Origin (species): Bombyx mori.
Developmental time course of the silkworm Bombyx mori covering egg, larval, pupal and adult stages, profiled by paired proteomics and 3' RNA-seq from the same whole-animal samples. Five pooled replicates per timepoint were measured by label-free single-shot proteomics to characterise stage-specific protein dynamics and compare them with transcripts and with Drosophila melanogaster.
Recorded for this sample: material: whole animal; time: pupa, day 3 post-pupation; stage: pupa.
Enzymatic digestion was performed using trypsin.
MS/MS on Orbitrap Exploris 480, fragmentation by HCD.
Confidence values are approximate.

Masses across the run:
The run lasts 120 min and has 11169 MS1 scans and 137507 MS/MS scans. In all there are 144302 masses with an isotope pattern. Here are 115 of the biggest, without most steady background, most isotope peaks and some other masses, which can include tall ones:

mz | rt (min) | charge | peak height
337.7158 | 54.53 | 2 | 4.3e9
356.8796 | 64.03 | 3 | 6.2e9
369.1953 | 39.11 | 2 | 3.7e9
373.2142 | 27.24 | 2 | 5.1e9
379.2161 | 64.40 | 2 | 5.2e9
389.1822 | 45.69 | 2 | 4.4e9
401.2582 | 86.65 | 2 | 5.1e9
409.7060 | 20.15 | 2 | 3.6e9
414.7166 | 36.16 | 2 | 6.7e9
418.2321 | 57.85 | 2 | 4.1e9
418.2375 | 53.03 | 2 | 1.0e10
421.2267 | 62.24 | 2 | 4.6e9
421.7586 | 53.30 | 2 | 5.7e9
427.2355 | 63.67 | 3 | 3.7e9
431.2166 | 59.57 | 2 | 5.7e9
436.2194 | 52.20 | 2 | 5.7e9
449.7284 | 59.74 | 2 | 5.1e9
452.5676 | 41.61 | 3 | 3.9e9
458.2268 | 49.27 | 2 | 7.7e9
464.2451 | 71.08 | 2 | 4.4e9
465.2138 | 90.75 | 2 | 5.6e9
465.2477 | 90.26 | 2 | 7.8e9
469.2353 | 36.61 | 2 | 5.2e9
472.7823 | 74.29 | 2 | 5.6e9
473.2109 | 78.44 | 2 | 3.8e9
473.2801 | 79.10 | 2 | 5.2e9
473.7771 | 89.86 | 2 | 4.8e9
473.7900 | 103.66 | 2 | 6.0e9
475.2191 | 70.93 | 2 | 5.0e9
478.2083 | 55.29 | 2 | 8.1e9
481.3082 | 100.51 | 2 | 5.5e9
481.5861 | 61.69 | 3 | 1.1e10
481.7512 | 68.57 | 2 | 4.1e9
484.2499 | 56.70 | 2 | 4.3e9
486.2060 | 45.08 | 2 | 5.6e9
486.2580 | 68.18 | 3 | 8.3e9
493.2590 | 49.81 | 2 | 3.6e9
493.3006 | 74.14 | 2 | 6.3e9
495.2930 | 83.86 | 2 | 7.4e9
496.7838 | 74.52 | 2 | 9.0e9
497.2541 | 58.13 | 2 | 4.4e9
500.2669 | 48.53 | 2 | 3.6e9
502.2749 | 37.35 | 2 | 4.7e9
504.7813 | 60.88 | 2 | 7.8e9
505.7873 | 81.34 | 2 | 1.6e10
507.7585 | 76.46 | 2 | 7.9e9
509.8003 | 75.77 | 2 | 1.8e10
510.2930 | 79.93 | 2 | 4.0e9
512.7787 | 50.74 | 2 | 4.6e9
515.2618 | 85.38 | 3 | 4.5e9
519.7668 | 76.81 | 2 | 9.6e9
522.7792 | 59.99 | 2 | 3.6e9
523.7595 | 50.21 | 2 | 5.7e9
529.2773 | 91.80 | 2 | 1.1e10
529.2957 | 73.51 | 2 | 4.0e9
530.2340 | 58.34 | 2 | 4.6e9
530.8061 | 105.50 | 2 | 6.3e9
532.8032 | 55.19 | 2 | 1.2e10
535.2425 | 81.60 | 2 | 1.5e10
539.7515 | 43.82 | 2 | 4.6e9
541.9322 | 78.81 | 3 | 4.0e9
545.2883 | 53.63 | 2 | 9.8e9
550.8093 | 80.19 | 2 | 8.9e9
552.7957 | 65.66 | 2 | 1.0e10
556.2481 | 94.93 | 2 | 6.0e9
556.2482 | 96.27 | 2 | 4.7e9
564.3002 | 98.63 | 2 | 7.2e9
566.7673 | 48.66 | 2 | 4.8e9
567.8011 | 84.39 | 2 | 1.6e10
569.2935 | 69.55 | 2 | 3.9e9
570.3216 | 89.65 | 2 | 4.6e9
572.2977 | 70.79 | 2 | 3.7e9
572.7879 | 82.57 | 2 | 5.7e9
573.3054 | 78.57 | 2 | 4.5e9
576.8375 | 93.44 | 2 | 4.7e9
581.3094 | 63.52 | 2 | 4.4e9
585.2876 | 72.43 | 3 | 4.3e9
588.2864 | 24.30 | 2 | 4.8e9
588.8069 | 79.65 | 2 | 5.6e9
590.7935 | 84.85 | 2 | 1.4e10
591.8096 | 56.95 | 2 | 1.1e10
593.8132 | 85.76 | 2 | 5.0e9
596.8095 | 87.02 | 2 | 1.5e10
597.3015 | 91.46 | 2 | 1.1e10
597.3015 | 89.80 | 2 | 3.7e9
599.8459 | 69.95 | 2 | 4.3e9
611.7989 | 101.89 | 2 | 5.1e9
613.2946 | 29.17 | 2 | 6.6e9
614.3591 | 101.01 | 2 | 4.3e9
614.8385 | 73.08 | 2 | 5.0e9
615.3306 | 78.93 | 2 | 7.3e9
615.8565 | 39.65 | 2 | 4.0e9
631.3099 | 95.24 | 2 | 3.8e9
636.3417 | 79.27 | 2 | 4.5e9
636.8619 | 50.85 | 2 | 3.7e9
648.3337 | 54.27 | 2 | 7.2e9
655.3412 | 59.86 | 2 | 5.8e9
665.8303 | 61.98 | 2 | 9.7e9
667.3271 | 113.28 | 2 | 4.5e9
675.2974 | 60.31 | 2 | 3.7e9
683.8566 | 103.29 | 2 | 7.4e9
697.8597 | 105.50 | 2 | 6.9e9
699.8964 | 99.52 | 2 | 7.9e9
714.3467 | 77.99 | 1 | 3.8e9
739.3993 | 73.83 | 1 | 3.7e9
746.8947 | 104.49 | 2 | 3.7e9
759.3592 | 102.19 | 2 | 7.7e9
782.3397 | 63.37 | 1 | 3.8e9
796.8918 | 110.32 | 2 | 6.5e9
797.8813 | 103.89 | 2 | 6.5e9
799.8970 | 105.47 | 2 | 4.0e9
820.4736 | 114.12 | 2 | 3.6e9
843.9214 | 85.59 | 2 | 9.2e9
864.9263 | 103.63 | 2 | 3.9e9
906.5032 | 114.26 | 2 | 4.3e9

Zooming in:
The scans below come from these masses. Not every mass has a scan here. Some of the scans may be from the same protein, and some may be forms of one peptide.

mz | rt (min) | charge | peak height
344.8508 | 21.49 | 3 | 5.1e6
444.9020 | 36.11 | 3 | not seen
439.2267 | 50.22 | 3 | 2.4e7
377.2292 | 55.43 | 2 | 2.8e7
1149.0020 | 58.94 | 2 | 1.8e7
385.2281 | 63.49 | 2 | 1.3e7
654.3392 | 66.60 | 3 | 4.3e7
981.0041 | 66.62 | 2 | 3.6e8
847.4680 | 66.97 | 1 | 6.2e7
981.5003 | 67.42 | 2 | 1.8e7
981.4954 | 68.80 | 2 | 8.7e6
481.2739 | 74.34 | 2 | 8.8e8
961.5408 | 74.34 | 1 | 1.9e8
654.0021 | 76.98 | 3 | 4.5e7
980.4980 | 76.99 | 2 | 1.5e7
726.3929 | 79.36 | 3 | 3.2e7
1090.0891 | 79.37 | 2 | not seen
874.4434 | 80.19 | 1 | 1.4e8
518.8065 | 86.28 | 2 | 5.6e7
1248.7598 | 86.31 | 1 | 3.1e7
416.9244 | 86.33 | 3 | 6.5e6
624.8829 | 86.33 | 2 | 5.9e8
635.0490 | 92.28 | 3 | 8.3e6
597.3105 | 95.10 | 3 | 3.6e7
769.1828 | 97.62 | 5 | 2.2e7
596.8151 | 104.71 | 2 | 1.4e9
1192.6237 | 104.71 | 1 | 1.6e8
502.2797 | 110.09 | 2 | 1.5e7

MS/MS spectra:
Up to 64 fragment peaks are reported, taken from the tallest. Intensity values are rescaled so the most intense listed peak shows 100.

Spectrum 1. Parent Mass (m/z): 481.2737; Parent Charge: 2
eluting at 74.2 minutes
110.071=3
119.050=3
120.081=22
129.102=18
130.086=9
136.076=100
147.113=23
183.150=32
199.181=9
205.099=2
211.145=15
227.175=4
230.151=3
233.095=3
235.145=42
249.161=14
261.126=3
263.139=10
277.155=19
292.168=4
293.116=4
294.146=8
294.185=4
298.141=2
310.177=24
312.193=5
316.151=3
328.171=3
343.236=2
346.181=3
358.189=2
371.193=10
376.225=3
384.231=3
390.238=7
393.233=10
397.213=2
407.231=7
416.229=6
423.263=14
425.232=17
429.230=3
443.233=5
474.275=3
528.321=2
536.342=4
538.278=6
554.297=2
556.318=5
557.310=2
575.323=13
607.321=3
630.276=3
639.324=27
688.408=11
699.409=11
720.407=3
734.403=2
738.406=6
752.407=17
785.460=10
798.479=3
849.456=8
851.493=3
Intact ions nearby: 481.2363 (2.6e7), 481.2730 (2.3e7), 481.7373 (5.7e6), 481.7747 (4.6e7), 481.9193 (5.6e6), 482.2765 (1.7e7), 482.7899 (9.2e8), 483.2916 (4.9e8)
Possible identities:
1. YVYILYK (0.99)
Source protein: Uncharacterized protein (101745703, A0A8R2AF86)
Identified fragments: 129.102 [y1-H2O], 130.086 [y1-NH3], 136.076 [Imm-Y], 147.113 [y1], 235.145 [a2], 263.139 [b2], 292.168 [y2-H2O], 310.177 [y2], 376.225 [int. VYI], 390.238 [int. YIL], 423.263 [y3], 536.342 [y4], 699.409 [y5], 798.479 [y6]
Probable second peptide in the scan: IPLTMLM(+15.99)K [z=2] - 211.145 [b2], 294.146 [y2], 407.231 [y3], 538.278 [y4], 556.318 [b5], 639.324 [y5], 752.407 [y6], 849.456 [y7]

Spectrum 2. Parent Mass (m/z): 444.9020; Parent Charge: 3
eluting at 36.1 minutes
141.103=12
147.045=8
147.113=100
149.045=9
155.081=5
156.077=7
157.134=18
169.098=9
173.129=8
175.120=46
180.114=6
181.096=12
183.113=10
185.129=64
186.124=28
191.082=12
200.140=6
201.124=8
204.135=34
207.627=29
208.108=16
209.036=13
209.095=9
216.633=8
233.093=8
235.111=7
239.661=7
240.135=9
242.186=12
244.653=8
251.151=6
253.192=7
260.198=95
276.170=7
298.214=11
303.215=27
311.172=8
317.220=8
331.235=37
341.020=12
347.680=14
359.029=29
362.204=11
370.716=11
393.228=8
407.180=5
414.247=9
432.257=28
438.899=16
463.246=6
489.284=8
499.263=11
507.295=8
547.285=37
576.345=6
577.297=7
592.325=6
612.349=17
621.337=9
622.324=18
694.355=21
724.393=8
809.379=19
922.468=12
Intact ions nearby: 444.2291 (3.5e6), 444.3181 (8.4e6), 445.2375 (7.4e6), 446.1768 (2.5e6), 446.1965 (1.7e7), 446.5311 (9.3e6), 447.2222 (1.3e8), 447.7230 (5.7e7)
Possible identities:
1. QPGKLDFDEKR (0.99)
Source protein: Uncharacterized protein (101745703, A0A8R2AF86)
Identified fragments: 175.120 [y1], 207.627 [y3-H2O(2+)], 208.108 [b2-H2O], 209.095 [b2-NH3], 216.633 [y3(2+)], 303.215 [y2], 311.172 [b6-H2O(2+)], 347.680 [y5(2+)], 393.228 [b4-H2O], 414.247 [y3-H2O], 432.257 [y3], 438.899 [parent-H2O(3+)], 507.295 [b5-NH3], 547.285 [y4], 621.337 [b6-H2O], 622.324 [b6-NH3], 694.355 [y5], 809.379 [y6], 922.468 [y7]

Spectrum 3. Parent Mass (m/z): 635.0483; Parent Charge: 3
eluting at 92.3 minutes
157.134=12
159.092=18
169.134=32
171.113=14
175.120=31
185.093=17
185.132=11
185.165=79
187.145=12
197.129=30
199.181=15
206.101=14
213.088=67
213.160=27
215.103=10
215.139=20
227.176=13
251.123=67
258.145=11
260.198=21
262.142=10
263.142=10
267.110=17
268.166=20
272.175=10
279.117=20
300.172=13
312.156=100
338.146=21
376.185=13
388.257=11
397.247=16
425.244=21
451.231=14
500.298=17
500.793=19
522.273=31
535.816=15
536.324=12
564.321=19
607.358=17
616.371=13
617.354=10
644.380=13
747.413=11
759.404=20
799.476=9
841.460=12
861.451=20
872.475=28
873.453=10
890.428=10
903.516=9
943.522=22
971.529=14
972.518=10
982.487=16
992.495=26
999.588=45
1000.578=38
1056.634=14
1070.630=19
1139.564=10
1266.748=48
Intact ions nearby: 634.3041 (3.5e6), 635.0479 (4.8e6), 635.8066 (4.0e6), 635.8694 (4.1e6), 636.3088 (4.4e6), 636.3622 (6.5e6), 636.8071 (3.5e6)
Possible identities:
1. IVPDVIPVAPTK(+57.02)NIELK (0.40)
Source protein: Uncharacterized protein (101745703, A0A8R2AF86), if the peptide is right
Identified fragments: 185.165 [a2], 213.160 [b2], 260.198 [y2], 268.166 [int. PVA], 300.172 [y5-NH3(2+)], 312.156 [int. VPD], 397.247 [a4], 425.244 [b4], 500.298 [y8(2+)], 535.816 [y9(2+)], 616.371 [y5], 999.588 [y8], 1070.630 [y9], 1266.748 [y11]

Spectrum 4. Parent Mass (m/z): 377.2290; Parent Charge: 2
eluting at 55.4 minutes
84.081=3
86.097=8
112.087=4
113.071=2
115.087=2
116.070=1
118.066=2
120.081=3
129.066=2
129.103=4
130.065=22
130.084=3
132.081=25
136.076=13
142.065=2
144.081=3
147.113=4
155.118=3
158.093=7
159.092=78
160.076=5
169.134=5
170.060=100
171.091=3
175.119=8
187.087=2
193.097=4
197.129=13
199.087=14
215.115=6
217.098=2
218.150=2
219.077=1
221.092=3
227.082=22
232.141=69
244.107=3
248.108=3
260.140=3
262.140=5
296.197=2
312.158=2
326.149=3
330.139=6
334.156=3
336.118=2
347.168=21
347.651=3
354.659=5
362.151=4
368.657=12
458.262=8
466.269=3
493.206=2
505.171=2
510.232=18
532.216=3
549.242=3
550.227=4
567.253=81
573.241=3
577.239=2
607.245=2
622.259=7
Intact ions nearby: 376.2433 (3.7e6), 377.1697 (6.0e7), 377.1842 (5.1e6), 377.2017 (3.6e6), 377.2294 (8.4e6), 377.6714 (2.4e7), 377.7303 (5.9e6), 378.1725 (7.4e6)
Possible identities: not identified

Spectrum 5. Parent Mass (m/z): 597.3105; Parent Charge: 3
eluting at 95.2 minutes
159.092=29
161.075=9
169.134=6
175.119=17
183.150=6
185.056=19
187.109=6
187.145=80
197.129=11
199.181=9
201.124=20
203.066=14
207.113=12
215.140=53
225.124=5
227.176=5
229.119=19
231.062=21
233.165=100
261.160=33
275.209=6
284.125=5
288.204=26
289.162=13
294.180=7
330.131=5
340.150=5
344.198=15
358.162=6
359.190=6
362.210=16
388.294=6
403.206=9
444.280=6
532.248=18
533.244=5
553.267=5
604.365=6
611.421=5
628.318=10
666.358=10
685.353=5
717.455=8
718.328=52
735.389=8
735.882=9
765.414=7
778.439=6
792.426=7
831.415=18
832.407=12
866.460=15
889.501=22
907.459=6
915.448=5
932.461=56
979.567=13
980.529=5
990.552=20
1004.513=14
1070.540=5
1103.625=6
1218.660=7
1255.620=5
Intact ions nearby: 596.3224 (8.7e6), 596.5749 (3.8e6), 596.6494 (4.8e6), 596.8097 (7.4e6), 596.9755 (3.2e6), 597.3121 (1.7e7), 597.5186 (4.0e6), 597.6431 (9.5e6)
Possible identities:
1. DDVELDLTGDLTDLKK (0.90)
Source protein: Rho GDP-dissociation inhibitor 3 (A0A8R2M3G1)
Identified fragments: 203.066 [a2], 231.062 [b2], 275.209 [y2], 330.131 [b3], 388.294 [y3], 604.365 [y5], 717.455 [y6], 889.501 [y8], 990.552 [y9], 1103.625 [y10], 1218.660 [y11]
Probable second peptide in the scan: FITLWENNR [z=2] - 175.119 [y1], 261.160 [b2], 289.162 [y2], 362.210 [b3], 403.206 [y3], 532.248 [y4], 718.328 [y5], 831.415 [y6], 932.461 [y7]

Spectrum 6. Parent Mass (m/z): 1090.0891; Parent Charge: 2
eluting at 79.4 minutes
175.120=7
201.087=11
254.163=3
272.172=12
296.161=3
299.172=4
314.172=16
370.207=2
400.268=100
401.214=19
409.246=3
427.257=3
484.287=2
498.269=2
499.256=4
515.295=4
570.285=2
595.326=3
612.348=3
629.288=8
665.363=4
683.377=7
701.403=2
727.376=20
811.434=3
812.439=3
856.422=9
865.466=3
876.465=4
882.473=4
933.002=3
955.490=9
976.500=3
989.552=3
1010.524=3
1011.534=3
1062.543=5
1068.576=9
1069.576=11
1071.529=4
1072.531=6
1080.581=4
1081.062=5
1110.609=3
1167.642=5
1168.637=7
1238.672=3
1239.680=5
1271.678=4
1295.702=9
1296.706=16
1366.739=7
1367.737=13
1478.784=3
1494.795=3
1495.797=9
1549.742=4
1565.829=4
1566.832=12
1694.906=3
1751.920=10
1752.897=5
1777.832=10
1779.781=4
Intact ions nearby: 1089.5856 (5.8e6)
Possible identities:
1. EALLGQAQAGAVIVEPDDPRK via the M+2 peak (0.99)
Source protein: Rho GDP-dissociation inhibitor 3 (A0A8R2M3G1)
Identified fragments: 201.087 [b2], 254.163 [int. PR], 296.161 [b3-H2O], 299.172 [int. LGQ], 314.172 [b3], 370.207 [int. LGQA], 400.268 [y3], 409.246 [b4-H2O], 427.257 [b4], 498.269 [y4-NH3], 515.295 [y4], 665.363 [b7-H2O], 683.377 [b7], 727.376 [y6], 811.434 [b8], 812.439 [b8 13C], 856.422 [y7], 882.473 [b9], 955.490 [y8], 1010.524 [b11], 1011.534 [b11 13C], 1068.576 [y9], 1069.576 [y9 13C], 1080.581 [parent-NH3(2+)], 1167.642 [y10], 1168.637 [y10 13C], 1238.672 [y11], 1239.680 [y11 13C], 1295.702 [y12], 1296.706 [y12 13C], 1366.739 [y13], 1367.737 [y13 13C], 1494.795 [y14], 1495.797 [y14 13C], 1565.829 [y15], 1566.832 [y15 13C]

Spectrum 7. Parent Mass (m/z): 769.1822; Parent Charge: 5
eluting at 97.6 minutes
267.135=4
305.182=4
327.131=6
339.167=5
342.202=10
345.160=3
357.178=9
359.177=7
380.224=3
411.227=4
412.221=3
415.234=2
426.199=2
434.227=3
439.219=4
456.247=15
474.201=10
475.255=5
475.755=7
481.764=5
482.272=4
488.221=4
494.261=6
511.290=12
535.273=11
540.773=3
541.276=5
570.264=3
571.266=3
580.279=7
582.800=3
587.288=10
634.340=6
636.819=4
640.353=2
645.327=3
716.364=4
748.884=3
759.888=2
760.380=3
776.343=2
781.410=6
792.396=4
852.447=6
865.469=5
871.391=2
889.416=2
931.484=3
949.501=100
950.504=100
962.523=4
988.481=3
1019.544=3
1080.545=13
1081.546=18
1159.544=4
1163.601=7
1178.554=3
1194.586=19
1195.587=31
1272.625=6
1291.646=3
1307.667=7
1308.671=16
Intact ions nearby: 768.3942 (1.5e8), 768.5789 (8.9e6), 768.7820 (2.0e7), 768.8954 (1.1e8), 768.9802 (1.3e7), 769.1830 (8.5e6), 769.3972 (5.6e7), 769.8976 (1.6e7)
Possible identities:
1. EWHHWLVGNIPGGDVSAGETLSGYIGSGPPQGTGIHR via the M+3 peak (0.90)
Source protein: Uncharacterized protein (101745703, A0A8R2AF86)
Identified fragments: 481.764 [y9(2+)], 571.266 [b9-H2O(2+)], 580.279 [b9(2+)], 636.819 [b10(2+)], 640.353 [y6], 748.884 [y15(2+)], 792.396 [y16(2+)], 865.469 [y8], 871.391 [b6-H2O], 889.416 [b6], 962.523 [y9], 988.481 [b7], 1019.544 [y10], 1159.544 [b9], 1163.601 [y12], 1272.625 [b10]

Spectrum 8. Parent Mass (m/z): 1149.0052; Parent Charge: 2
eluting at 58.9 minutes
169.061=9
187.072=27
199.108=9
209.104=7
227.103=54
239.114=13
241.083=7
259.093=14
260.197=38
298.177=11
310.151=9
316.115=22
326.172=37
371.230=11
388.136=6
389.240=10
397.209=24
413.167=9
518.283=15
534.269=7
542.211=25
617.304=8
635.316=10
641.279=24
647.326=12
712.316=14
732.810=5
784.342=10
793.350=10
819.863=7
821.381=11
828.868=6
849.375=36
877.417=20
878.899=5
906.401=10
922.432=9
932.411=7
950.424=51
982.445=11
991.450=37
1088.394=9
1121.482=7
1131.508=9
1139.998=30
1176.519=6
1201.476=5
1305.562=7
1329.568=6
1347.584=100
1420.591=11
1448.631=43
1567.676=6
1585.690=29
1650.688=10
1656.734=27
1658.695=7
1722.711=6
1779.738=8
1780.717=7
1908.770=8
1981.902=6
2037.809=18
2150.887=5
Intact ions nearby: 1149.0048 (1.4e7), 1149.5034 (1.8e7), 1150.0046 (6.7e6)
Possible identities:
1. (+42.01)-SGEPEVAHTPEEDTEEEEIK (0.99)
Source protein: Rho GDP-dissociation inhibitor 3 (A0A8R2M3G1)
Identified fragments: 169.061 [b2-H2O], 187.072 [b2], 199.108 [int. TP], 209.104 [int. AH], 227.103 [int. EP], 239.114 [int. HT], 241.083 [int. EE-H2O], 259.093 [int. EE], 260.197 [y2], 310.151 [int. AHT], 316.115 [b3], 326.172 [int. PEV], 371.230 [y3-H2O], 388.136 [int. EEE], 389.240 [y3], 397.209 [int. PEVA], 413.167 [b4], 518.283 [y4], 534.269 [int. PEVAH], 542.211 [b5], 635.316 [int. PEVAHT], 641.279 [b6], 647.326 [y5], 712.316 [b7], 784.342 [y13-H2O(2+)], 793.350 [y13(2+)], 819.863 [y14-H2O(2+)], 821.381 [a8], 828.868 [y14(2+)], 849.375 [b8], 877.417 [y7], 922.432 [a9], 932.411 [b9-H2O], 950.424 [b9], 982.445 [y17-H2O(2+)], 991.450 [y17(2+)], 1121.482 [y9], 1139.998 [parent-H2O(2+)], 1176.519 [b11], 1305.562 [b12], 1329.568 [y11-H2O], 1347.584 [y11], 1420.591 [b13], 1448.631 [y12], 1567.676 [y13-H2O], 1585.690 [y13], 1650.688 [b15], 1656.734 [y14], 1779.738 [b16], 1908.770 [b17], 1981.902 [y17], 2037.809 [b18], 2150.887 [b19]

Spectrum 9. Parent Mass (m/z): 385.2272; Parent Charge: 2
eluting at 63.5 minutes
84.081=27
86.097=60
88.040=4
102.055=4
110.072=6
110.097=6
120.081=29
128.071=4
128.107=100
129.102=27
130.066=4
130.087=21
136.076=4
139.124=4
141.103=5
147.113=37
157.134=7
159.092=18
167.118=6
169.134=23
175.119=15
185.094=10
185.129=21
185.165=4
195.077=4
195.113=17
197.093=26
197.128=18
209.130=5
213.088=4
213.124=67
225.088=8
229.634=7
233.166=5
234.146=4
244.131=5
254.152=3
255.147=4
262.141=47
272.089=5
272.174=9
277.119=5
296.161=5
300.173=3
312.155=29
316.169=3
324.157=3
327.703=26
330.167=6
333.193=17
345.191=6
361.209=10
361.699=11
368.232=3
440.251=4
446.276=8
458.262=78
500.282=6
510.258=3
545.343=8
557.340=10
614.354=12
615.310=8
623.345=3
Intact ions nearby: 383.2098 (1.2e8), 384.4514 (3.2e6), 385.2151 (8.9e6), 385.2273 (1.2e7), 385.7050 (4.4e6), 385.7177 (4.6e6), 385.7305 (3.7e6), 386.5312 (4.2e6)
Possible identities:
1. (+42.01)-LGVPVDK (0.90)
Source protein: a variant or close relative of Rho GDP-dissociation inhibitor 3 (A0A8R2M3G1)
Identified fragments: 84.081 [Imm-K-NH3], 86.097 [Imm-L/I], 88.040 [Imm-D], 128.107 [a1], 129.102 [y1-H2O], 130.087 [y1-NH3], 147.113 [y1], 169.134 [int. VP-CO], 185.129 [a2], 195.113 [b2-H2O], 197.128 [int. VP], 213.124 [b2], 229.634 [y4(2+)], 244.131 [y2-H2O], 254.152 [int. GVP], 262.141 [y2], 312.155 [int. PVD], 361.209 [y3], 440.251 [y4-H2O], 458.262 [y4], 614.354 [y6], 623.345 [b6]

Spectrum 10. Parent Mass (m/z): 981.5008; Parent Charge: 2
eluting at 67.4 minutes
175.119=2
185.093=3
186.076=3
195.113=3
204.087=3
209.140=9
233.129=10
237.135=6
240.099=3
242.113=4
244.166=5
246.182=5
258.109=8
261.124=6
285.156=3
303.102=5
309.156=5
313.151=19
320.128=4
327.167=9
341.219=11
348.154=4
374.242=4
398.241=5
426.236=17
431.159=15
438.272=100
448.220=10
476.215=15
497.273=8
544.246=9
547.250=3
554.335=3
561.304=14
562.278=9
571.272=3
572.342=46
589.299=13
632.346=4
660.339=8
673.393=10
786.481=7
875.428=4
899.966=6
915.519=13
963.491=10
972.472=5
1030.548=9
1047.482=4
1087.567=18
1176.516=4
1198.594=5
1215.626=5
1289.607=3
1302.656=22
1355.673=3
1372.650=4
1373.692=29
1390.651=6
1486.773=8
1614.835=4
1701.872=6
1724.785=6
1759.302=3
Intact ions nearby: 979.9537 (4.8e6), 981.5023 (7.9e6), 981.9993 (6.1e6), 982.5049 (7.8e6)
Possible identities:
1. YPSGAIASQGN(+0.98)ELTPTQVK (0.99)
Source protein: Uncharacterized protein (101745703, A0A8R2AF86)
Identified fragments: 185.093 [int. PS], 233.129 [a2], 242.113 [int. PSG], 246.182 [y2], 261.124 [b2], 309.156 [int. PTQ-H2O], 313.151 [int. PSGA], 327.167 [int. PTQ], 348.154 [b3], 374.242 [y3], 426.236 [int. PTQV], 448.220 [a5], 476.215 [b5], 497.273 [int. PSGAIA], 554.335 [y5-H2O], 561.304 [a6], 572.342 [y5], 589.299 [b6], 632.346 [a7], 660.339 [b7], 673.393 [y6], 786.481 [y7], 875.428 [b9], 899.966 [y18(2+)], 915.519 [y8], 1030.548 [y9], 1047.482 [b11], 1087.567 [y10], 1176.516 [b12], 1198.594 [y11-NH3], 1215.626 [y11], 1289.607 [b13], 1302.656 [y12], 1355.673 [y13-H2O], 1372.650 [b14-H2O], 1373.692 [y13], 1390.651 [b14], 1486.773 [y14], 1614.835 [y16], 1701.872 [y17]

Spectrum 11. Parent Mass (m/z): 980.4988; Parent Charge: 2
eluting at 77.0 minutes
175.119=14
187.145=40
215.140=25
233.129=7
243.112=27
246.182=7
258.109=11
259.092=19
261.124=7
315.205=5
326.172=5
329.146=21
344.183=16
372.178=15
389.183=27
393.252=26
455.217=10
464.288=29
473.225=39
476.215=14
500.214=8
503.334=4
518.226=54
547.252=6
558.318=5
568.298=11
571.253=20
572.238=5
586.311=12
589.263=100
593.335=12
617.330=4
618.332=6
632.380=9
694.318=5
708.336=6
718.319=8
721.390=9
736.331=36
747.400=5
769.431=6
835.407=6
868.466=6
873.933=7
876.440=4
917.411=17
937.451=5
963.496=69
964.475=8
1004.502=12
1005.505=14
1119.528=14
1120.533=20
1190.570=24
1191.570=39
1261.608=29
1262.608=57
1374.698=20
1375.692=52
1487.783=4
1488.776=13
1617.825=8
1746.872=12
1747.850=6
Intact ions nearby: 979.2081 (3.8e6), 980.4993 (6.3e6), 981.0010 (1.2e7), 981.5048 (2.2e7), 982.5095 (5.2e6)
Possible identities:
1. TIEEILAADQEDESLRK (0.99)
Source protein: Rho GDP-dissociation inhibitor 3 (A0A8R2M3G1)
Identified fragments: 187.145 [a2], 215.140 [b2], 258.109 [int. AAD], 326.172 [b3-H2O], 344.183 [b3], 372.178 [int. IEE], 455.217 [b4-H2O], 473.225 [b4], 503.334 [y4], 558.318 [a5], 568.298 [b5-H2O], 586.311 [b5], 632.380 [y5], 747.400 [y6], 876.440 [y7], 1004.502 [y8], 1005.505 [y8 13C], 1119.528 [y9], 1190.570 [y10], 1261.608 [y11], 1374.698 [y12], 1487.783 [y13]

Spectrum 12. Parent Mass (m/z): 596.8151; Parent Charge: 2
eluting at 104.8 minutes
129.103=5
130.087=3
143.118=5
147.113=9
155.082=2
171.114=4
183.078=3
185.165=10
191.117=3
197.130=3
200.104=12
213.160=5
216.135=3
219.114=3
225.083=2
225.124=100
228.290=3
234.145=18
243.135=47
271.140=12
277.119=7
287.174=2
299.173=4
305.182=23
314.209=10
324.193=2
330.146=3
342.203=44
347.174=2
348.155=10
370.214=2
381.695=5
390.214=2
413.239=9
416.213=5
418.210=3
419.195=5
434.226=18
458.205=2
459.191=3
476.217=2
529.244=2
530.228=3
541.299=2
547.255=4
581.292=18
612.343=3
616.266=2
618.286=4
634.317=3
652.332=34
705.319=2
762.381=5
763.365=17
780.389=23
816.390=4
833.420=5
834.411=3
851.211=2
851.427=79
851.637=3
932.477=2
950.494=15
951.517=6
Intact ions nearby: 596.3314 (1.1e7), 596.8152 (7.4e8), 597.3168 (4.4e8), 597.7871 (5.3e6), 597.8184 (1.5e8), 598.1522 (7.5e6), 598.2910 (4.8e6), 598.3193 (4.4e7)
Possible identities:
1. (+42.01)-SLVAQAFEASK (0.99)
Source protein: Uncharacterized protein (101745703, A0A8R2AF86)
Identified fragments: 129.103 [y1-H2O], 130.087 [y1-NH3], 143.118 [int. VA-CO], 147.113 [y1], 171.114 [int. VA], 185.165 [int. LV-CO], 191.117 [int. AF-CO], 200.104 [int. AQ], 213.160 [int. LV], 216.135 [y2-H2O], 219.114 [int. AF], 225.124 [b2-H2O], 234.145 [y2], 243.135 [b2], 271.140 [int. AQA], 277.119 [int. FE], 287.174 [y3-H2O], 299.173 [int. VAQ], 305.182 [y3], 314.209 [a3], 324.193 [b3-H2O], 330.146 [int. AFE-H2O], 342.203 [b3], 347.174 [int. QAF], 348.155 [int. AFE], 381.695 [y7-H2O(2+)], 413.239 [b4], 416.213 [y4-H2O], 418.210 [int. AQAF], 419.195 [int. AFEA], 434.226 [y4], 476.217 [int. QAFE], 541.299 [b5], 581.292 [y5], 612.343 [b6], 634.317 [y6-H2O], 652.332 [y6], 762.381 [y7-H2O], 763.365 [y7-NH3], 780.389 [y7], 833.420 [y8-H2O], 851.427 [y8], 932.477 [y9-H2O], 950.494 [y9]

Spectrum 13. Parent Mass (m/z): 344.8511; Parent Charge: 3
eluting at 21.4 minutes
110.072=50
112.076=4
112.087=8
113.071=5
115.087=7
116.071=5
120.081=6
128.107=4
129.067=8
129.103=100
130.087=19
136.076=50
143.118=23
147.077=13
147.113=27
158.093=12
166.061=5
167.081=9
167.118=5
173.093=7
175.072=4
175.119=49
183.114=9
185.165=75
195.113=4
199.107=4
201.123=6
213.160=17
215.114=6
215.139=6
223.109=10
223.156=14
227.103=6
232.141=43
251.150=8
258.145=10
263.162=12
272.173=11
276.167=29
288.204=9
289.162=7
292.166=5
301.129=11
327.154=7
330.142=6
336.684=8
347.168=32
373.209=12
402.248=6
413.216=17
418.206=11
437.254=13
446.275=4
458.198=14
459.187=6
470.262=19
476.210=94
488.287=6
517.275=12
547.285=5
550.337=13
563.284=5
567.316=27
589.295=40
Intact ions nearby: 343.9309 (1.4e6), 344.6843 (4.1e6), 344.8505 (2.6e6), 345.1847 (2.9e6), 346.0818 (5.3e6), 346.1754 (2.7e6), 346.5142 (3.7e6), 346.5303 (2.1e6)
Possible identities:
1. SSYKPPPEK (0.99)
Source protein: Rho GDP-dissociation inhibitor 3 (A0A8R2M3G1)
Identified fragments: 129.103 [y1-H2O], 130.087 [y1-NH3], 136.076 [Imm-Y], 147.077 [a2], 147.113 [y1], 175.072 [b2], 258.145 [y2-H2O], 373.209 [y3], 470.262 [y4], 563.284 [b5], 567.316 [y5]

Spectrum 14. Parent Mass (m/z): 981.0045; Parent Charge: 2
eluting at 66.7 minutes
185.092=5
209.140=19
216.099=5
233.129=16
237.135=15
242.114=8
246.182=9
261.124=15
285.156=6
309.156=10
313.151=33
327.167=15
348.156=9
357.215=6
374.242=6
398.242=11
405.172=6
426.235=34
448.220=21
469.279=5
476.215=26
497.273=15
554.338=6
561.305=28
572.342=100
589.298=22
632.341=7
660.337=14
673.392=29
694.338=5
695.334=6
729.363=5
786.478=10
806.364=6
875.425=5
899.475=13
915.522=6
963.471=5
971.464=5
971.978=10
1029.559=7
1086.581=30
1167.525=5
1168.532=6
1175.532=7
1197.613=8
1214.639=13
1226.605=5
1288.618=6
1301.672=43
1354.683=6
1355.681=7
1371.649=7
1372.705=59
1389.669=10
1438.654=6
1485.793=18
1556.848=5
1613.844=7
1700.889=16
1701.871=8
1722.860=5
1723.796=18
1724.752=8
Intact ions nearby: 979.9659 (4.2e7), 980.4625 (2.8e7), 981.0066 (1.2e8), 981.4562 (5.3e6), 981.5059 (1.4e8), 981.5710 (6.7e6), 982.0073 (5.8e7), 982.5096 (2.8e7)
Compared with scan 10, this peptide measures about 0.99 Da lighter. Recurring here: scan 10's b7, b9, y2, y3, y5, y6, y7 and y8. Shifted by that mass: that scan's b12 to 1175.532, b13 to 1288.618, b14 to 1389.669, y9 to 1029.559, y10 to 1086.581.
Possible identities:
1. YPSGAIASQGNELTPTQVK (0.99)
Source protein: Uncharacterized protein (101745703, A0A8R2AF86)
Identified fragments: 185.092 [int. PS], 216.099 [int. SQ], 233.129 [a2], 242.114 [int. PSG], 246.182 [y2], 261.124 [b2], 309.156 [int. PTQ-H2O], 313.151 [int. PSGA], 327.167 [int. PTQ], 348.156 [b3], 357.215 [y3-NH3], 374.242 [y3], 405.172 [b4], 426.235 [int. PTQV], 448.220 [a5], 476.215 [b5], 497.273 [int. PSGAIA], 554.338 [y5-H2O], 561.305 [a6], 572.342 [y5], 589.298 [b6], 632.341 [a7], 660.337 [b7], 673.392 [y6], 729.363 [b8-H2O], 786.478 [y7], 875.425 [b9], 899.475 [y18(2+)], 915.522 [y8], 1029.559 [y9], 1086.581 [y10], 1175.532 [b12], 1197.613 [y11-NH3], 1214.639 [y11], 1288.618 [b13], 1301.672 [y12], 1355.681 [y13-NH3], 1371.649 [b14-H2O], 1372.705 [y13], 1389.669 [b14], 1485.793 [y14], 1556.848 [y15], 1613.844 [y16], 1700.889 [y17]

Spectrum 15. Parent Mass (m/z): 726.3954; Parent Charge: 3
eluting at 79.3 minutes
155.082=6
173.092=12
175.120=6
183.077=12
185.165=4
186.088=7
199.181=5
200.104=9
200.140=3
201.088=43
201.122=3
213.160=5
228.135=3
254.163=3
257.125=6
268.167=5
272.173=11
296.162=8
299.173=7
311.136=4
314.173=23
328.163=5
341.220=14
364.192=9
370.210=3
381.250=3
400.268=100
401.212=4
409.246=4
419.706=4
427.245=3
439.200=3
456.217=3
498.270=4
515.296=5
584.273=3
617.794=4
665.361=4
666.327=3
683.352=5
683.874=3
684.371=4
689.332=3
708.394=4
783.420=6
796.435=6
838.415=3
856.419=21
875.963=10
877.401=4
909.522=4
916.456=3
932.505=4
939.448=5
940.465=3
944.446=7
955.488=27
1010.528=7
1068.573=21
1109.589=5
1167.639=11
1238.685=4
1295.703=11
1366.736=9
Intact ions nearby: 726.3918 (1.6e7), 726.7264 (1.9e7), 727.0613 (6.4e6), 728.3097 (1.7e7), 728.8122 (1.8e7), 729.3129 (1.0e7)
Possible identities:
1. EALLGQAQAGAVIVEPDDPRK (0.90)
Source protein: Rho GDP-dissociation inhibitor 3 (A0A8R2M3G1)
Identified fragments: 173.092 [a2], 183.077 [b2-H2O], 185.165 [int. VI-CO], 186.088 [int. GQ], 200.104 [int. QA], 201.088 [b2], 213.160 [int. VI], 228.135 [int. GAV], 254.163 [int. PR], 257.125 [int. GQA], 296.162 [b3-H2O], 299.173 [int. LGQ], 314.173 [b3], 328.163 [int. QAQ], 341.220 [int. GAVI], 364.192 [y6(2+)], 370.210 [int. LGQA], 400.268 [y3], 409.246 [b4-H2O], 419.706 [y7-H2O(2+)], 498.270 [y4-NH3], 515.296 [y4], 665.361 [b7-H2O], 683.874 [y13(2+)], 684.371 [y13(2+) 13C], 783.420 [y15(2+)], 838.415 [y7-H2O], 856.419 [y7], 875.963 [y17(2+)], 932.505 [y18(2+)], 955.488 [y8], 1010.528 [b11], 1068.573 [y9], 1109.589 [b12], 1167.639 [y10], 1238.685 [y11], 1295.703 [y12], 1366.736 [y13]

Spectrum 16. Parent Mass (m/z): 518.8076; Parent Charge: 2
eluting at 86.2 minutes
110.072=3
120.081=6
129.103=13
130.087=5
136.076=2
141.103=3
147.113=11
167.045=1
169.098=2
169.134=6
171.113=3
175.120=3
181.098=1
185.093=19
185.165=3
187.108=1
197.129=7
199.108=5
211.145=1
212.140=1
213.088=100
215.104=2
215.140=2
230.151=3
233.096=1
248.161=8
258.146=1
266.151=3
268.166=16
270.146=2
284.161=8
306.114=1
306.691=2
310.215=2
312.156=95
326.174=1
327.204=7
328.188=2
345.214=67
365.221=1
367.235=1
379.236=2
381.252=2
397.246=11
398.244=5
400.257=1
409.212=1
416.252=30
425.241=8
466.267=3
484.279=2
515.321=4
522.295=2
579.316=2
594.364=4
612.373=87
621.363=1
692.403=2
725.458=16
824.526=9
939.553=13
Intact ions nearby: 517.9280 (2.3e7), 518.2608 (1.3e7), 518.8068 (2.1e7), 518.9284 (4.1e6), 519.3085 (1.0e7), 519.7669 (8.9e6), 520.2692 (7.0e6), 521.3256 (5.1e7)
Possible identities:
1. PDVIPVAPTK (0.99)
Source protein: Uncharacterized protein (101745703, A0A8R2AF86)
Identified fragments: 129.103 [y1-H2O], 130.087 [y1-NH3], 141.103 [int. AP-CO], 147.113 [y1], 169.098 [int. AP], 169.134 [int. PV-CO], 171.113 [int. VA], 181.098 [int. PT-H2O], 185.093 [a2], 187.108 [int. DV-CO], 197.129 [int. PV], 199.108 [int. PT], 211.145 [int. IP], 213.088 [b2], 215.104 [int. DV], 230.151 [y2-H2O], 248.161 [y2], 268.166 [int. PVA], 270.146 [int. APT], 284.161 [a3], 306.691 [y6(2+)], 310.215 [int. VIP], 312.156 [b3], 327.204 [y3-H2O], 328.188 [y3-NH3], 345.214 [y3], 365.221 [int. PVAP], 381.252 [int. IPVA], 397.246 [a4], 398.244 [y4-H2O], 416.252 [y4], 425.241 [b4], 466.267 [int. PVAPT], 515.321 [y5], 522.295 [b5], 594.364 [y6-H2O], 612.373 [y6], 621.363 [b6], 692.403 [b7], 725.458 [y7], 824.526 [y8], 939.553 [y9]

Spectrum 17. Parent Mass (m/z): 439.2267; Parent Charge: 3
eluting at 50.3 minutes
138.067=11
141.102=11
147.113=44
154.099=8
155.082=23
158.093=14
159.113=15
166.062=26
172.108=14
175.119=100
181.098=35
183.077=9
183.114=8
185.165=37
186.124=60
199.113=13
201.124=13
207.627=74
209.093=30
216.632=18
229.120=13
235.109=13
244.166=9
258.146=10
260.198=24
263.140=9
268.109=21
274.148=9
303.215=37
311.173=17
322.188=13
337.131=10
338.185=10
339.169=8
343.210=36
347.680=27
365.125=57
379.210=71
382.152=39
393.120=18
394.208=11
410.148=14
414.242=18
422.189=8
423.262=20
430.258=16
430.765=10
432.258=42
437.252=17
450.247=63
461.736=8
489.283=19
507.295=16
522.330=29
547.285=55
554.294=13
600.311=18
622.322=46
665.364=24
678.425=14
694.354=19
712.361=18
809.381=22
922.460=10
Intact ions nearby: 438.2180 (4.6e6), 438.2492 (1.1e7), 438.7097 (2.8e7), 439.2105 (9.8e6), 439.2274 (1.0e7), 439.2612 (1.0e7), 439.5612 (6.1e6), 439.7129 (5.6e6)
Relative to scan 2, the neutral mass is about 17.03 Da lighter. Recurring here: scan 2's y2, y3, y3(2+), y4, y5, y5(2+), y6 and y7.
Possible identities:
1. (-17.03)-QPGKLDFDEKR (0.99)
Source protein: Uncharacterized protein (101745703, A0A8R2AF86)
Identified fragments: 155.082 [int. PG], 158.093 [y1-NH3], 175.119 [y1], 181.098 [a2], 186.124 [int. GK], 201.124 [int. LD-CO], 207.627 [y3-H2O(2+)], 209.093 [b2], 216.632 [y3(2+)], 229.120 [int. LD], 258.146 [int. EK], 274.148 [y4(2+)], 303.215 [y2], 339.169 [y5-NH3(2+)], 347.680 [y5(2+)], 394.208 [b4], 432.258 [y3], 461.736 [y7(2+)], 489.283 [b5-H2O], 507.295 [b5], 547.285 [y4], 554.294 [y9(2+)], 622.322 [b6], 694.354 [y5], 809.381 [y6], 922.460 [y7]

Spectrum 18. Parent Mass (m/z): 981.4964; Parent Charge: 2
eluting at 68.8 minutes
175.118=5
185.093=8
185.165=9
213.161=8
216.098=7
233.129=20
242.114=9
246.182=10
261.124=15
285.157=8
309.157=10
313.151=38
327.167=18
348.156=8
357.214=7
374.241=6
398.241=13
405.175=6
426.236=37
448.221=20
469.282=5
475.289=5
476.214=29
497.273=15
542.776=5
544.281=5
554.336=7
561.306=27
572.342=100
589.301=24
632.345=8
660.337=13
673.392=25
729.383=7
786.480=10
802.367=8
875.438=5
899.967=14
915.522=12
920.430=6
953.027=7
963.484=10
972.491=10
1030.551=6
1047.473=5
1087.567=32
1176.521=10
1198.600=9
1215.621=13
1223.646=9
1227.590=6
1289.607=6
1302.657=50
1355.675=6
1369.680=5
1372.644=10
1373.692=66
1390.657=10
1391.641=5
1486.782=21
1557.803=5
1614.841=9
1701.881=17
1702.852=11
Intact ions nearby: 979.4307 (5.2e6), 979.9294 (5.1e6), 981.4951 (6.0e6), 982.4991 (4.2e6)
The same precursor as scan 10. Recurring here: that scan's y10, y11, y12, y13, y14, y16, y17 and y18(2+).
Possible identities:
1. YPSGAIASQGN(+0.98)ELTPTQVK (0.99)
Source protein: Uncharacterized protein (101745703, A0A8R2AF86)
Identified fragments: 185.093 [int. PS], 216.098 [int. SQ], 233.129 [a2], 242.114 [int. PSG], 246.182 [y2], 261.124 [b2], 309.157 [int. PTQ-H2O], 313.151 [int. PSGA], 327.167 [int. PTQ], 348.156 [b3], 357.214 [y3-NH3], 374.241 [y3], 405.175 [b4], 426.236 [int. PTQV], 448.221 [a5], 475.289 [y4], 476.214 [b5], 497.273 [int. PSGAIA], 544.281 [y10(2+)], 554.336 [y5-H2O], 561.306 [a6], 572.342 [y5], 589.301 [b6], 632.345 [a7], 660.337 [b7], 673.392 [y6], 786.480 [y7], 875.438 [b9], 899.967 [y18(2+)], 915.522 [y8], 972.491 [parent-H2O(2+)], 1030.551 [y9], 1047.473 [b11], 1087.567 [y10], 1176.521 [b12], 1198.600 [y11-NH3], 1215.621 [y11], 1289.607 [b13], 1302.657 [y12], 1355.675 [y13-H2O], 1372.644 [b14-H2O], 1373.692 [y13], 1390.657 [b14], 1486.782 [y14], 1557.803 [y15], 1614.841 [y16], 1701.881 [y17]

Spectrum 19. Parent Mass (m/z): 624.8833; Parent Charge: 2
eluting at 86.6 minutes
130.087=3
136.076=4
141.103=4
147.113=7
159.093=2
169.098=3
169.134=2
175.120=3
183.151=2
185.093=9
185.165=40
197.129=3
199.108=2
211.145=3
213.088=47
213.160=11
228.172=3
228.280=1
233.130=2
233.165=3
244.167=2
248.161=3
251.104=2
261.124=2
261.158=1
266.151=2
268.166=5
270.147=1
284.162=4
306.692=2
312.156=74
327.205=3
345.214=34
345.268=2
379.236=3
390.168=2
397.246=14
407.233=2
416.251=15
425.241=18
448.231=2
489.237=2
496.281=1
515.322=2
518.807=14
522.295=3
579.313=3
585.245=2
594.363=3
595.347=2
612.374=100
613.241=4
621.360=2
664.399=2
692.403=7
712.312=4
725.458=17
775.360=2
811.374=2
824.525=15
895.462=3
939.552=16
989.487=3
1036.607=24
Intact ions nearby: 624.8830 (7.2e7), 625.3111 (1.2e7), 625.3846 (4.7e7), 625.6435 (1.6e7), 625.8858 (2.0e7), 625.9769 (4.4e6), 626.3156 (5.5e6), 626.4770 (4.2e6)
Compared with scan 16, the neutral mass is about 212.15 Da heavier. Recurring here: that scan's y3, y4, y5, y6, y6(2+), y7, y8 and y9. Moved by the same mass: scan 16's b2 to 425.241 (b4 here).
Possible identities:
1. IVPDVIPVAPTK (0.99)
Source protein: Uncharacterized protein (101745703, A0A8R2AF86)
Identified fragments: 130.087 [y1-NH3], 141.103 [int. AP-CO], 147.113 [y1], 169.098 [int. AP], 169.134 [int. VP-CO], 183.151 [int. IP-CO], 185.093 [int. PD-CO], 185.165 [a2], 197.129 [int. VP], 199.108 [int. PT], 211.145 [int. IP], 213.088 [int. PD], 213.160 [b2], 248.161 [y2], 268.166 [int. PVA], 270.147 [int. APT], 306.692 [y6(2+)], 312.156 [int. VPD], 327.205 [y3-H2O], 345.214 [y3], 397.246 [a4], 407.233 [b4-H2O], 416.251 [y4], 425.241 [b4], 515.322 [y5], 518.807 [y10(2+)], 522.295 [int. PDVIP], 594.363 [y6-H2O], 595.347 [y6-NH3], 612.374 [y6], 621.360 [int. PDVIPV], 725.458 [y7], 824.525 [y8], 939.552 [y9], 1036.607 [y10]

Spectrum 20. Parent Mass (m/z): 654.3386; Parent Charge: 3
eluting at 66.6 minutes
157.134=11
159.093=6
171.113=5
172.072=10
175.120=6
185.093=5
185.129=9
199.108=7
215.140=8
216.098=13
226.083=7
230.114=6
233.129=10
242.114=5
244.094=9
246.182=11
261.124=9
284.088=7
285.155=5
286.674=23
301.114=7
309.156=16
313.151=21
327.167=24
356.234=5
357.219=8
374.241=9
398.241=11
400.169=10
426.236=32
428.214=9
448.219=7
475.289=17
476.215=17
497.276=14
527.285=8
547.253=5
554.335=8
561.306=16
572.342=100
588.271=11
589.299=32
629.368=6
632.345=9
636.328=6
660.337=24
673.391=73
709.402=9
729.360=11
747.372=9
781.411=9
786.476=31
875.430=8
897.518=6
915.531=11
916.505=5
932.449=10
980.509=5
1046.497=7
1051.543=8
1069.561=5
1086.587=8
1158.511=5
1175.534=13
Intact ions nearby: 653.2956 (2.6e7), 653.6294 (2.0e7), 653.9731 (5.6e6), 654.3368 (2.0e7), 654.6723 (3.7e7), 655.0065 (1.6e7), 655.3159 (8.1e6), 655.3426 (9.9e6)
Same neutral mass as scan 14, in a different charge state and at about the same time. The peaks in common include scan 14's b9, b12, y2, y3, y5, y6, y7 and y10.
Possible identities:
1. YPSGAIASQGNELTPTQVK (0.95)
Source protein: Uncharacterized protein (101745703, A0A8R2AF86)
Identified fragments: 157.134 [int. AI-CO], 171.113 [int. TP-CO], 172.072 [int. GN], 185.093 [int. PS], 185.129 [int. AI], 199.108 [int. TP], 215.140 [int. LT], 216.098 [int. SQ], 226.083 [int. NE-H2O], 230.114 [int. TQ], 233.129 [a2], 242.114 [int. PSG], 244.094 [int. NE], 246.182 [y2], 261.124 [b2], 286.674 [y5(2+)], 301.114 [int. GNE], 309.156 [int. PTQ-H2O], 313.151 [int. PSGA], 327.167 [int. PTQ], 357.219 [y3-NH3], 374.241 [y3], 426.236 [int. PTQV], 428.214 [int. TPTQ], 448.219 [a5], 475.289 [y4], 476.215 [b5], 497.276 [int. PSGAIA], 554.335 [y5-H2O], 561.306 [a6], 572.342 [y5], 589.299 [b6], 632.345 [a7], 660.337 [b7], 673.391 [y6], 729.360 [b8-H2O], 747.372 [b8], 786.476 [y7], 875.430 [b9], 897.518 [y8-H2O], 932.449 [b10], 1046.497 [b11], 1069.561 [y10-NH3], 1086.587 [y10], 1158.511 [b12-NH3], 1175.534 [b12]

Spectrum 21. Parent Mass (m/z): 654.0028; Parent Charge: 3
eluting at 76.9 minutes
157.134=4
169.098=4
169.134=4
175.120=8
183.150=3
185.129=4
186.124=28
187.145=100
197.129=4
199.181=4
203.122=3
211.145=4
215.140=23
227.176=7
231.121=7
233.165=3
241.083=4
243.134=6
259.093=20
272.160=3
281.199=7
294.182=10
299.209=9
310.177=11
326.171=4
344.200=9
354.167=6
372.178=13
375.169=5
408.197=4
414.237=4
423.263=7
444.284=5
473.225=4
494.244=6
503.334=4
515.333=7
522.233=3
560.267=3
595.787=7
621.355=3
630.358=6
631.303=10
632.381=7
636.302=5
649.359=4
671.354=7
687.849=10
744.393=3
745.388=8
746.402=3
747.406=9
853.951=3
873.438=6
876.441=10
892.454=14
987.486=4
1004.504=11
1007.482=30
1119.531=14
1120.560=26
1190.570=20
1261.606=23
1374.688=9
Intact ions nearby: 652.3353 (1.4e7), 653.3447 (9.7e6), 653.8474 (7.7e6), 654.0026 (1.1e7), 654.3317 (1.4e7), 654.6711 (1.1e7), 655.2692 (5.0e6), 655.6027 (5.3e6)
The same neutral mass as scan 11, at another charge and at about the same time. Recurring here: that scan's y5, y6, y7, y8, y9, y10, y11 and y12.
Possible identities:
1. TIEEILAADQEDESLRK (0.99)
Source protein: Rho GDP-dissociation inhibitor 3 (A0A8R2M3G1)
Identified fragments: 157.134 [int. LA-CO], 185.129 [int. LA], 187.145 [a2], 197.129 [b2-H2O], 199.181 [int. IL-CO], 215.140 [b2], 227.176 [int. IL], 241.083 [int. EE-H2O], 243.134 [int. IE], 259.093 [int. EE], 326.171 [b3-H2O], 354.167 [int. IEE-H2O], 372.178 [int. IEE], 473.225 [b4], 494.244 [y8-NH3(2+)], 503.334 [y4], 560.267 [y9(2+)], 595.787 [y10(2+)], 631.303 [y11(2+)], 632.381 [y5], 687.849 [y12(2+)], 744.393 [y13(2+)], 747.406 [y6], 873.438 [y15(2+)], 876.441 [y7], 987.486 [y8-NH3], 1004.504 [y8], 1119.531 [y9], 1190.570 [y10], 1261.606 [y11], 1374.688 [y12]
Probable second peptide in the scan: GKIDFDDLNLR [z=2] - 175.120 [y1], 186.124 [b2], 299.209 [b3], 414.237 [b4], 515.333 [y4], 630.358 [y5], 745.388 [y6], 892.454 [y7], 1007.482 [y8], 1120.560 [y9]

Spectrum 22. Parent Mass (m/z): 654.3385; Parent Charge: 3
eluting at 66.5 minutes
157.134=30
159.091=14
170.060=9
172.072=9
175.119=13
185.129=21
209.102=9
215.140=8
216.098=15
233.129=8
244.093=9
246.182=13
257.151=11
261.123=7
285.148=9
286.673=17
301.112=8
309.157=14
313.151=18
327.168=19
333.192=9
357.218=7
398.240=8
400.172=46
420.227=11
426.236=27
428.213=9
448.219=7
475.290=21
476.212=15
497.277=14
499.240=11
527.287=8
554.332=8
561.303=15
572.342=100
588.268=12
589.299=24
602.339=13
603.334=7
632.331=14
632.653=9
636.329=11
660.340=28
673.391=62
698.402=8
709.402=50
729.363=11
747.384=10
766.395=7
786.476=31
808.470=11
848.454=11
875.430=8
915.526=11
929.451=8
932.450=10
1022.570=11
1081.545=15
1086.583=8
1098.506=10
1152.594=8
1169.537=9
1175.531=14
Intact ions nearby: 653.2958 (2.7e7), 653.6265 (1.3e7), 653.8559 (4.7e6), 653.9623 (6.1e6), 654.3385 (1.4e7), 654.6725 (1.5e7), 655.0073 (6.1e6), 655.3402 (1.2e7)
The same precursor as scan 20 and at about the same time. The peaks in common include scan 20's b12, y2, y4, y5, y5(2+), y6, y7 and y10.
Possible identities:
1. YPSGAIASQGNELTPTQVK (0.99)
Source protein: Uncharacterized protein (101745703, A0A8R2AF86)
Identified fragments: 157.134 [int. AI-CO], 172.072 [int. GN], 185.129 [int. AI], 215.140 [int. LT], 216.098 [int. SQ], 233.129 [a2], 244.093 [int. NE], 246.182 [y2], 261.123 [b2], 286.673 [y5(2+)], 309.157 [int. PTQ-H2O], 313.151 [int. PSGA], 327.168 [int. PTQ], 357.218 [y3-NH3], 426.236 [int. PTQV], 428.213 [int. TPTQ], 448.219 [a5], 475.290 [y4], 476.212 [b5], 497.277 [int. PSGAIA], 554.332 [y5-H2O], 561.303 [a6], 572.342 [y5], 589.299 [b6], 660.340 [b7], 673.391 [y6], 729.363 [b8-H2O], 786.476 [y7], 875.430 [b9], 915.526 [y8], 932.450 [b10], 1086.583 [y10], 1175.531 [b12]

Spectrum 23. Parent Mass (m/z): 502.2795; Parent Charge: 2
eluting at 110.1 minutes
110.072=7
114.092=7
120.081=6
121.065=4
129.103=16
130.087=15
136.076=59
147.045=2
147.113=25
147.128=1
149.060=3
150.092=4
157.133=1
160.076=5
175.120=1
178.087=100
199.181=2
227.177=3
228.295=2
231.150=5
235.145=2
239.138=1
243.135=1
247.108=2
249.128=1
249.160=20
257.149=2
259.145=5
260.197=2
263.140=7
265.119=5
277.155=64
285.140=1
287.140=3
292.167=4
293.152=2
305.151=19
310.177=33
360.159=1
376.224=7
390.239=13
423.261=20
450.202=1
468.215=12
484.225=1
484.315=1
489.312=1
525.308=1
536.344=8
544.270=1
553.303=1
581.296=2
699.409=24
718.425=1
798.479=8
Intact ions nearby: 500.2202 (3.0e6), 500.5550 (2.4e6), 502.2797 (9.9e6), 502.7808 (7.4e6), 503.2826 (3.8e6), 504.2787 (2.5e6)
Compared with scan 1, this peptide measures about 42.01 Da heavier. Shared peaks include scan 1's y1, y2, y3, y4, y5 and y6. Moved by the same mass: that scan's b2 to 305.151.
Possible identities:
1. (+42.01)-YVYILYK (0.90)
Source protein: Uncharacterized protein (101745703, A0A8R2AF86)
Identified fragments: 129.103 [y1-H2O], 130.087 [y1-NH3], 136.076 [Imm-Y], 147.113 [y1], 178.087 [a1], 199.181 [int. IL-CO], 227.177 [int. IL], 235.145 [int. VY-CO], 263.140 [int. VY], 277.155 [a2], 287.140 [b2-H2O], 292.167 [y2-H2O], 293.152 [y2-NH3], 305.151 [b2], 310.177 [y2], 376.224 [int. VYI], 390.239 [int. YIL], 423.261 [y3], 450.202 [b3-H2O], 468.215 [b3], 489.312 [int. VYIL], 536.344 [y4], 553.303 [a4], 581.296 [b4], 699.409 [y5], 798.479 [y6]

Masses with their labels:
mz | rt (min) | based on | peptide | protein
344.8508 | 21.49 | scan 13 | SSYKPPPEK | Rho GDP-dissociation inhibitor 3 (A0A8R2M3G1)
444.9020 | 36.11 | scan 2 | QPGKLDFDEKR | Uncharacterized protein (A0A8R2AF86)
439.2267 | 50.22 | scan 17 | (-17.03)-QPGKLDFDEKR | Uncharacterized protein (A0A8R2AF86)
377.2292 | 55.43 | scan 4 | unknown | -
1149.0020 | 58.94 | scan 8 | (+42.01)-SGEPEVAHTPEEDTEEEEIK | Rho GDP-dissociation inhibitor 3 (A0A8R2M3G1)
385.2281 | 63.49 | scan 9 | (+42.01)-LGVPVDK | a variant or close relative of Rho GDP-dissociation inhibitor 3 (A0A8R2M3G1)
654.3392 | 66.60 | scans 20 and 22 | YPSGAIASQGNELTPTQVK | Uncharacterized protein (A0A8R2AF86)
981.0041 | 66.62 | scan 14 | YPSGAIASQGNELTPTQVK | Uncharacterized protein (A0A8R2AF86)
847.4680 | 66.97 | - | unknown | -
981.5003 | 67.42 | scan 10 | YPSGAIASQGN(+0.98)ELTPTQVK | Uncharacterized protein (A0A8R2AF86)
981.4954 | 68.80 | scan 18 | YPSGAIASQGN(+0.98)ELTPTQVK | Uncharacterized protein (A0A8R2AF86)
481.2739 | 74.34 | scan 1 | YVYILYK | Uncharacterized protein (A0A8R2AF86)
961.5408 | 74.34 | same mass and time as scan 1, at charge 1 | YVYILYK | Uncharacterized protein (A0A8R2AF86)
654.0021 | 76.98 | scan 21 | TIEEILAADQEDESLRK | Rho GDP-dissociation inhibitor 3 (A0A8R2M3G1)
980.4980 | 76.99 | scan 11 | TIEEILAADQEDESLRK | Rho GDP-dissociation inhibitor 3 (A0A8R2M3G1)
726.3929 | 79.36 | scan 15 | EALLGQAQAGAVIVEPDDPRK | Rho GDP-dissociation inhibitor 3 (A0A8R2M3G1)
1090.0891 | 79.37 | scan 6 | EALLGQAQAGAVIVEPDDPRK via the M+2 peak | Rho GDP-dissociation inhibitor 3 (A0A8R2M3G1)
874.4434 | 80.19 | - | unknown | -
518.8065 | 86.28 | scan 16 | PDVIPVAPTK | Uncharacterized protein (A0A8R2AF86)
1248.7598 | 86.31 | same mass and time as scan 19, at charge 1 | IVPDVIPVAPTK | Uncharacterized protein (A0A8R2AF86)
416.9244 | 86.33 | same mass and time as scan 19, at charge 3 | IVPDVIPVAPTK | Uncharacterized protein (A0A8R2AF86)
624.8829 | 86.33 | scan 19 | IVPDVIPVAPTK | Uncharacterized protein (A0A8R2AF86)
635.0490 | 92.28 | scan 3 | IVPDVIPVAPTK(+57.02)NIELK (only a guess) | Uncharacterized protein (A0A8R2AF86), if the peptide is right
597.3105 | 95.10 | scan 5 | DDVELDLTGDLTDLKK | Rho GDP-dissociation inhibitor 3 (A0A8R2M3G1)
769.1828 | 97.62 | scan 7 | EWHHWLVGNIPGGDVSAGETLSGYIGSGPPQGTGIHR via the M+3 peak | Uncharacterized protein (A0A8R2AF86)
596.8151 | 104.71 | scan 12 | (+42.01)-SLVAQAFEASK | Uncharacterized protein (A0A8R2AF86)
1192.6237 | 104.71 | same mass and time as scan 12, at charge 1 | (+42.01)-SLVAQAFEASK | Uncharacterized protein (A0A8R2AF86)
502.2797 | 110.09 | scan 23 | (+42.01)-YVYILYK | Uncharacterized protein (A0A8R2AF86)

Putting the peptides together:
- Scans 1, 2, 7, 10, 12, 14, 16, 17, 18, 19, 20, 22 and 23: 7 peptides of Uncharacterized protein (101745703, A0A8R2AF86). These scans cover residues 2-24, 30-48 and 82-136 of its 185 residues. Scan 3 may belong here too.
- Scans 5, 6, 8, 9, 11, 13, 15 and 21: 6 peptides of Rho GDP-dissociation inhibitor 3 (A0A8R2M3G1) or of its close relatives.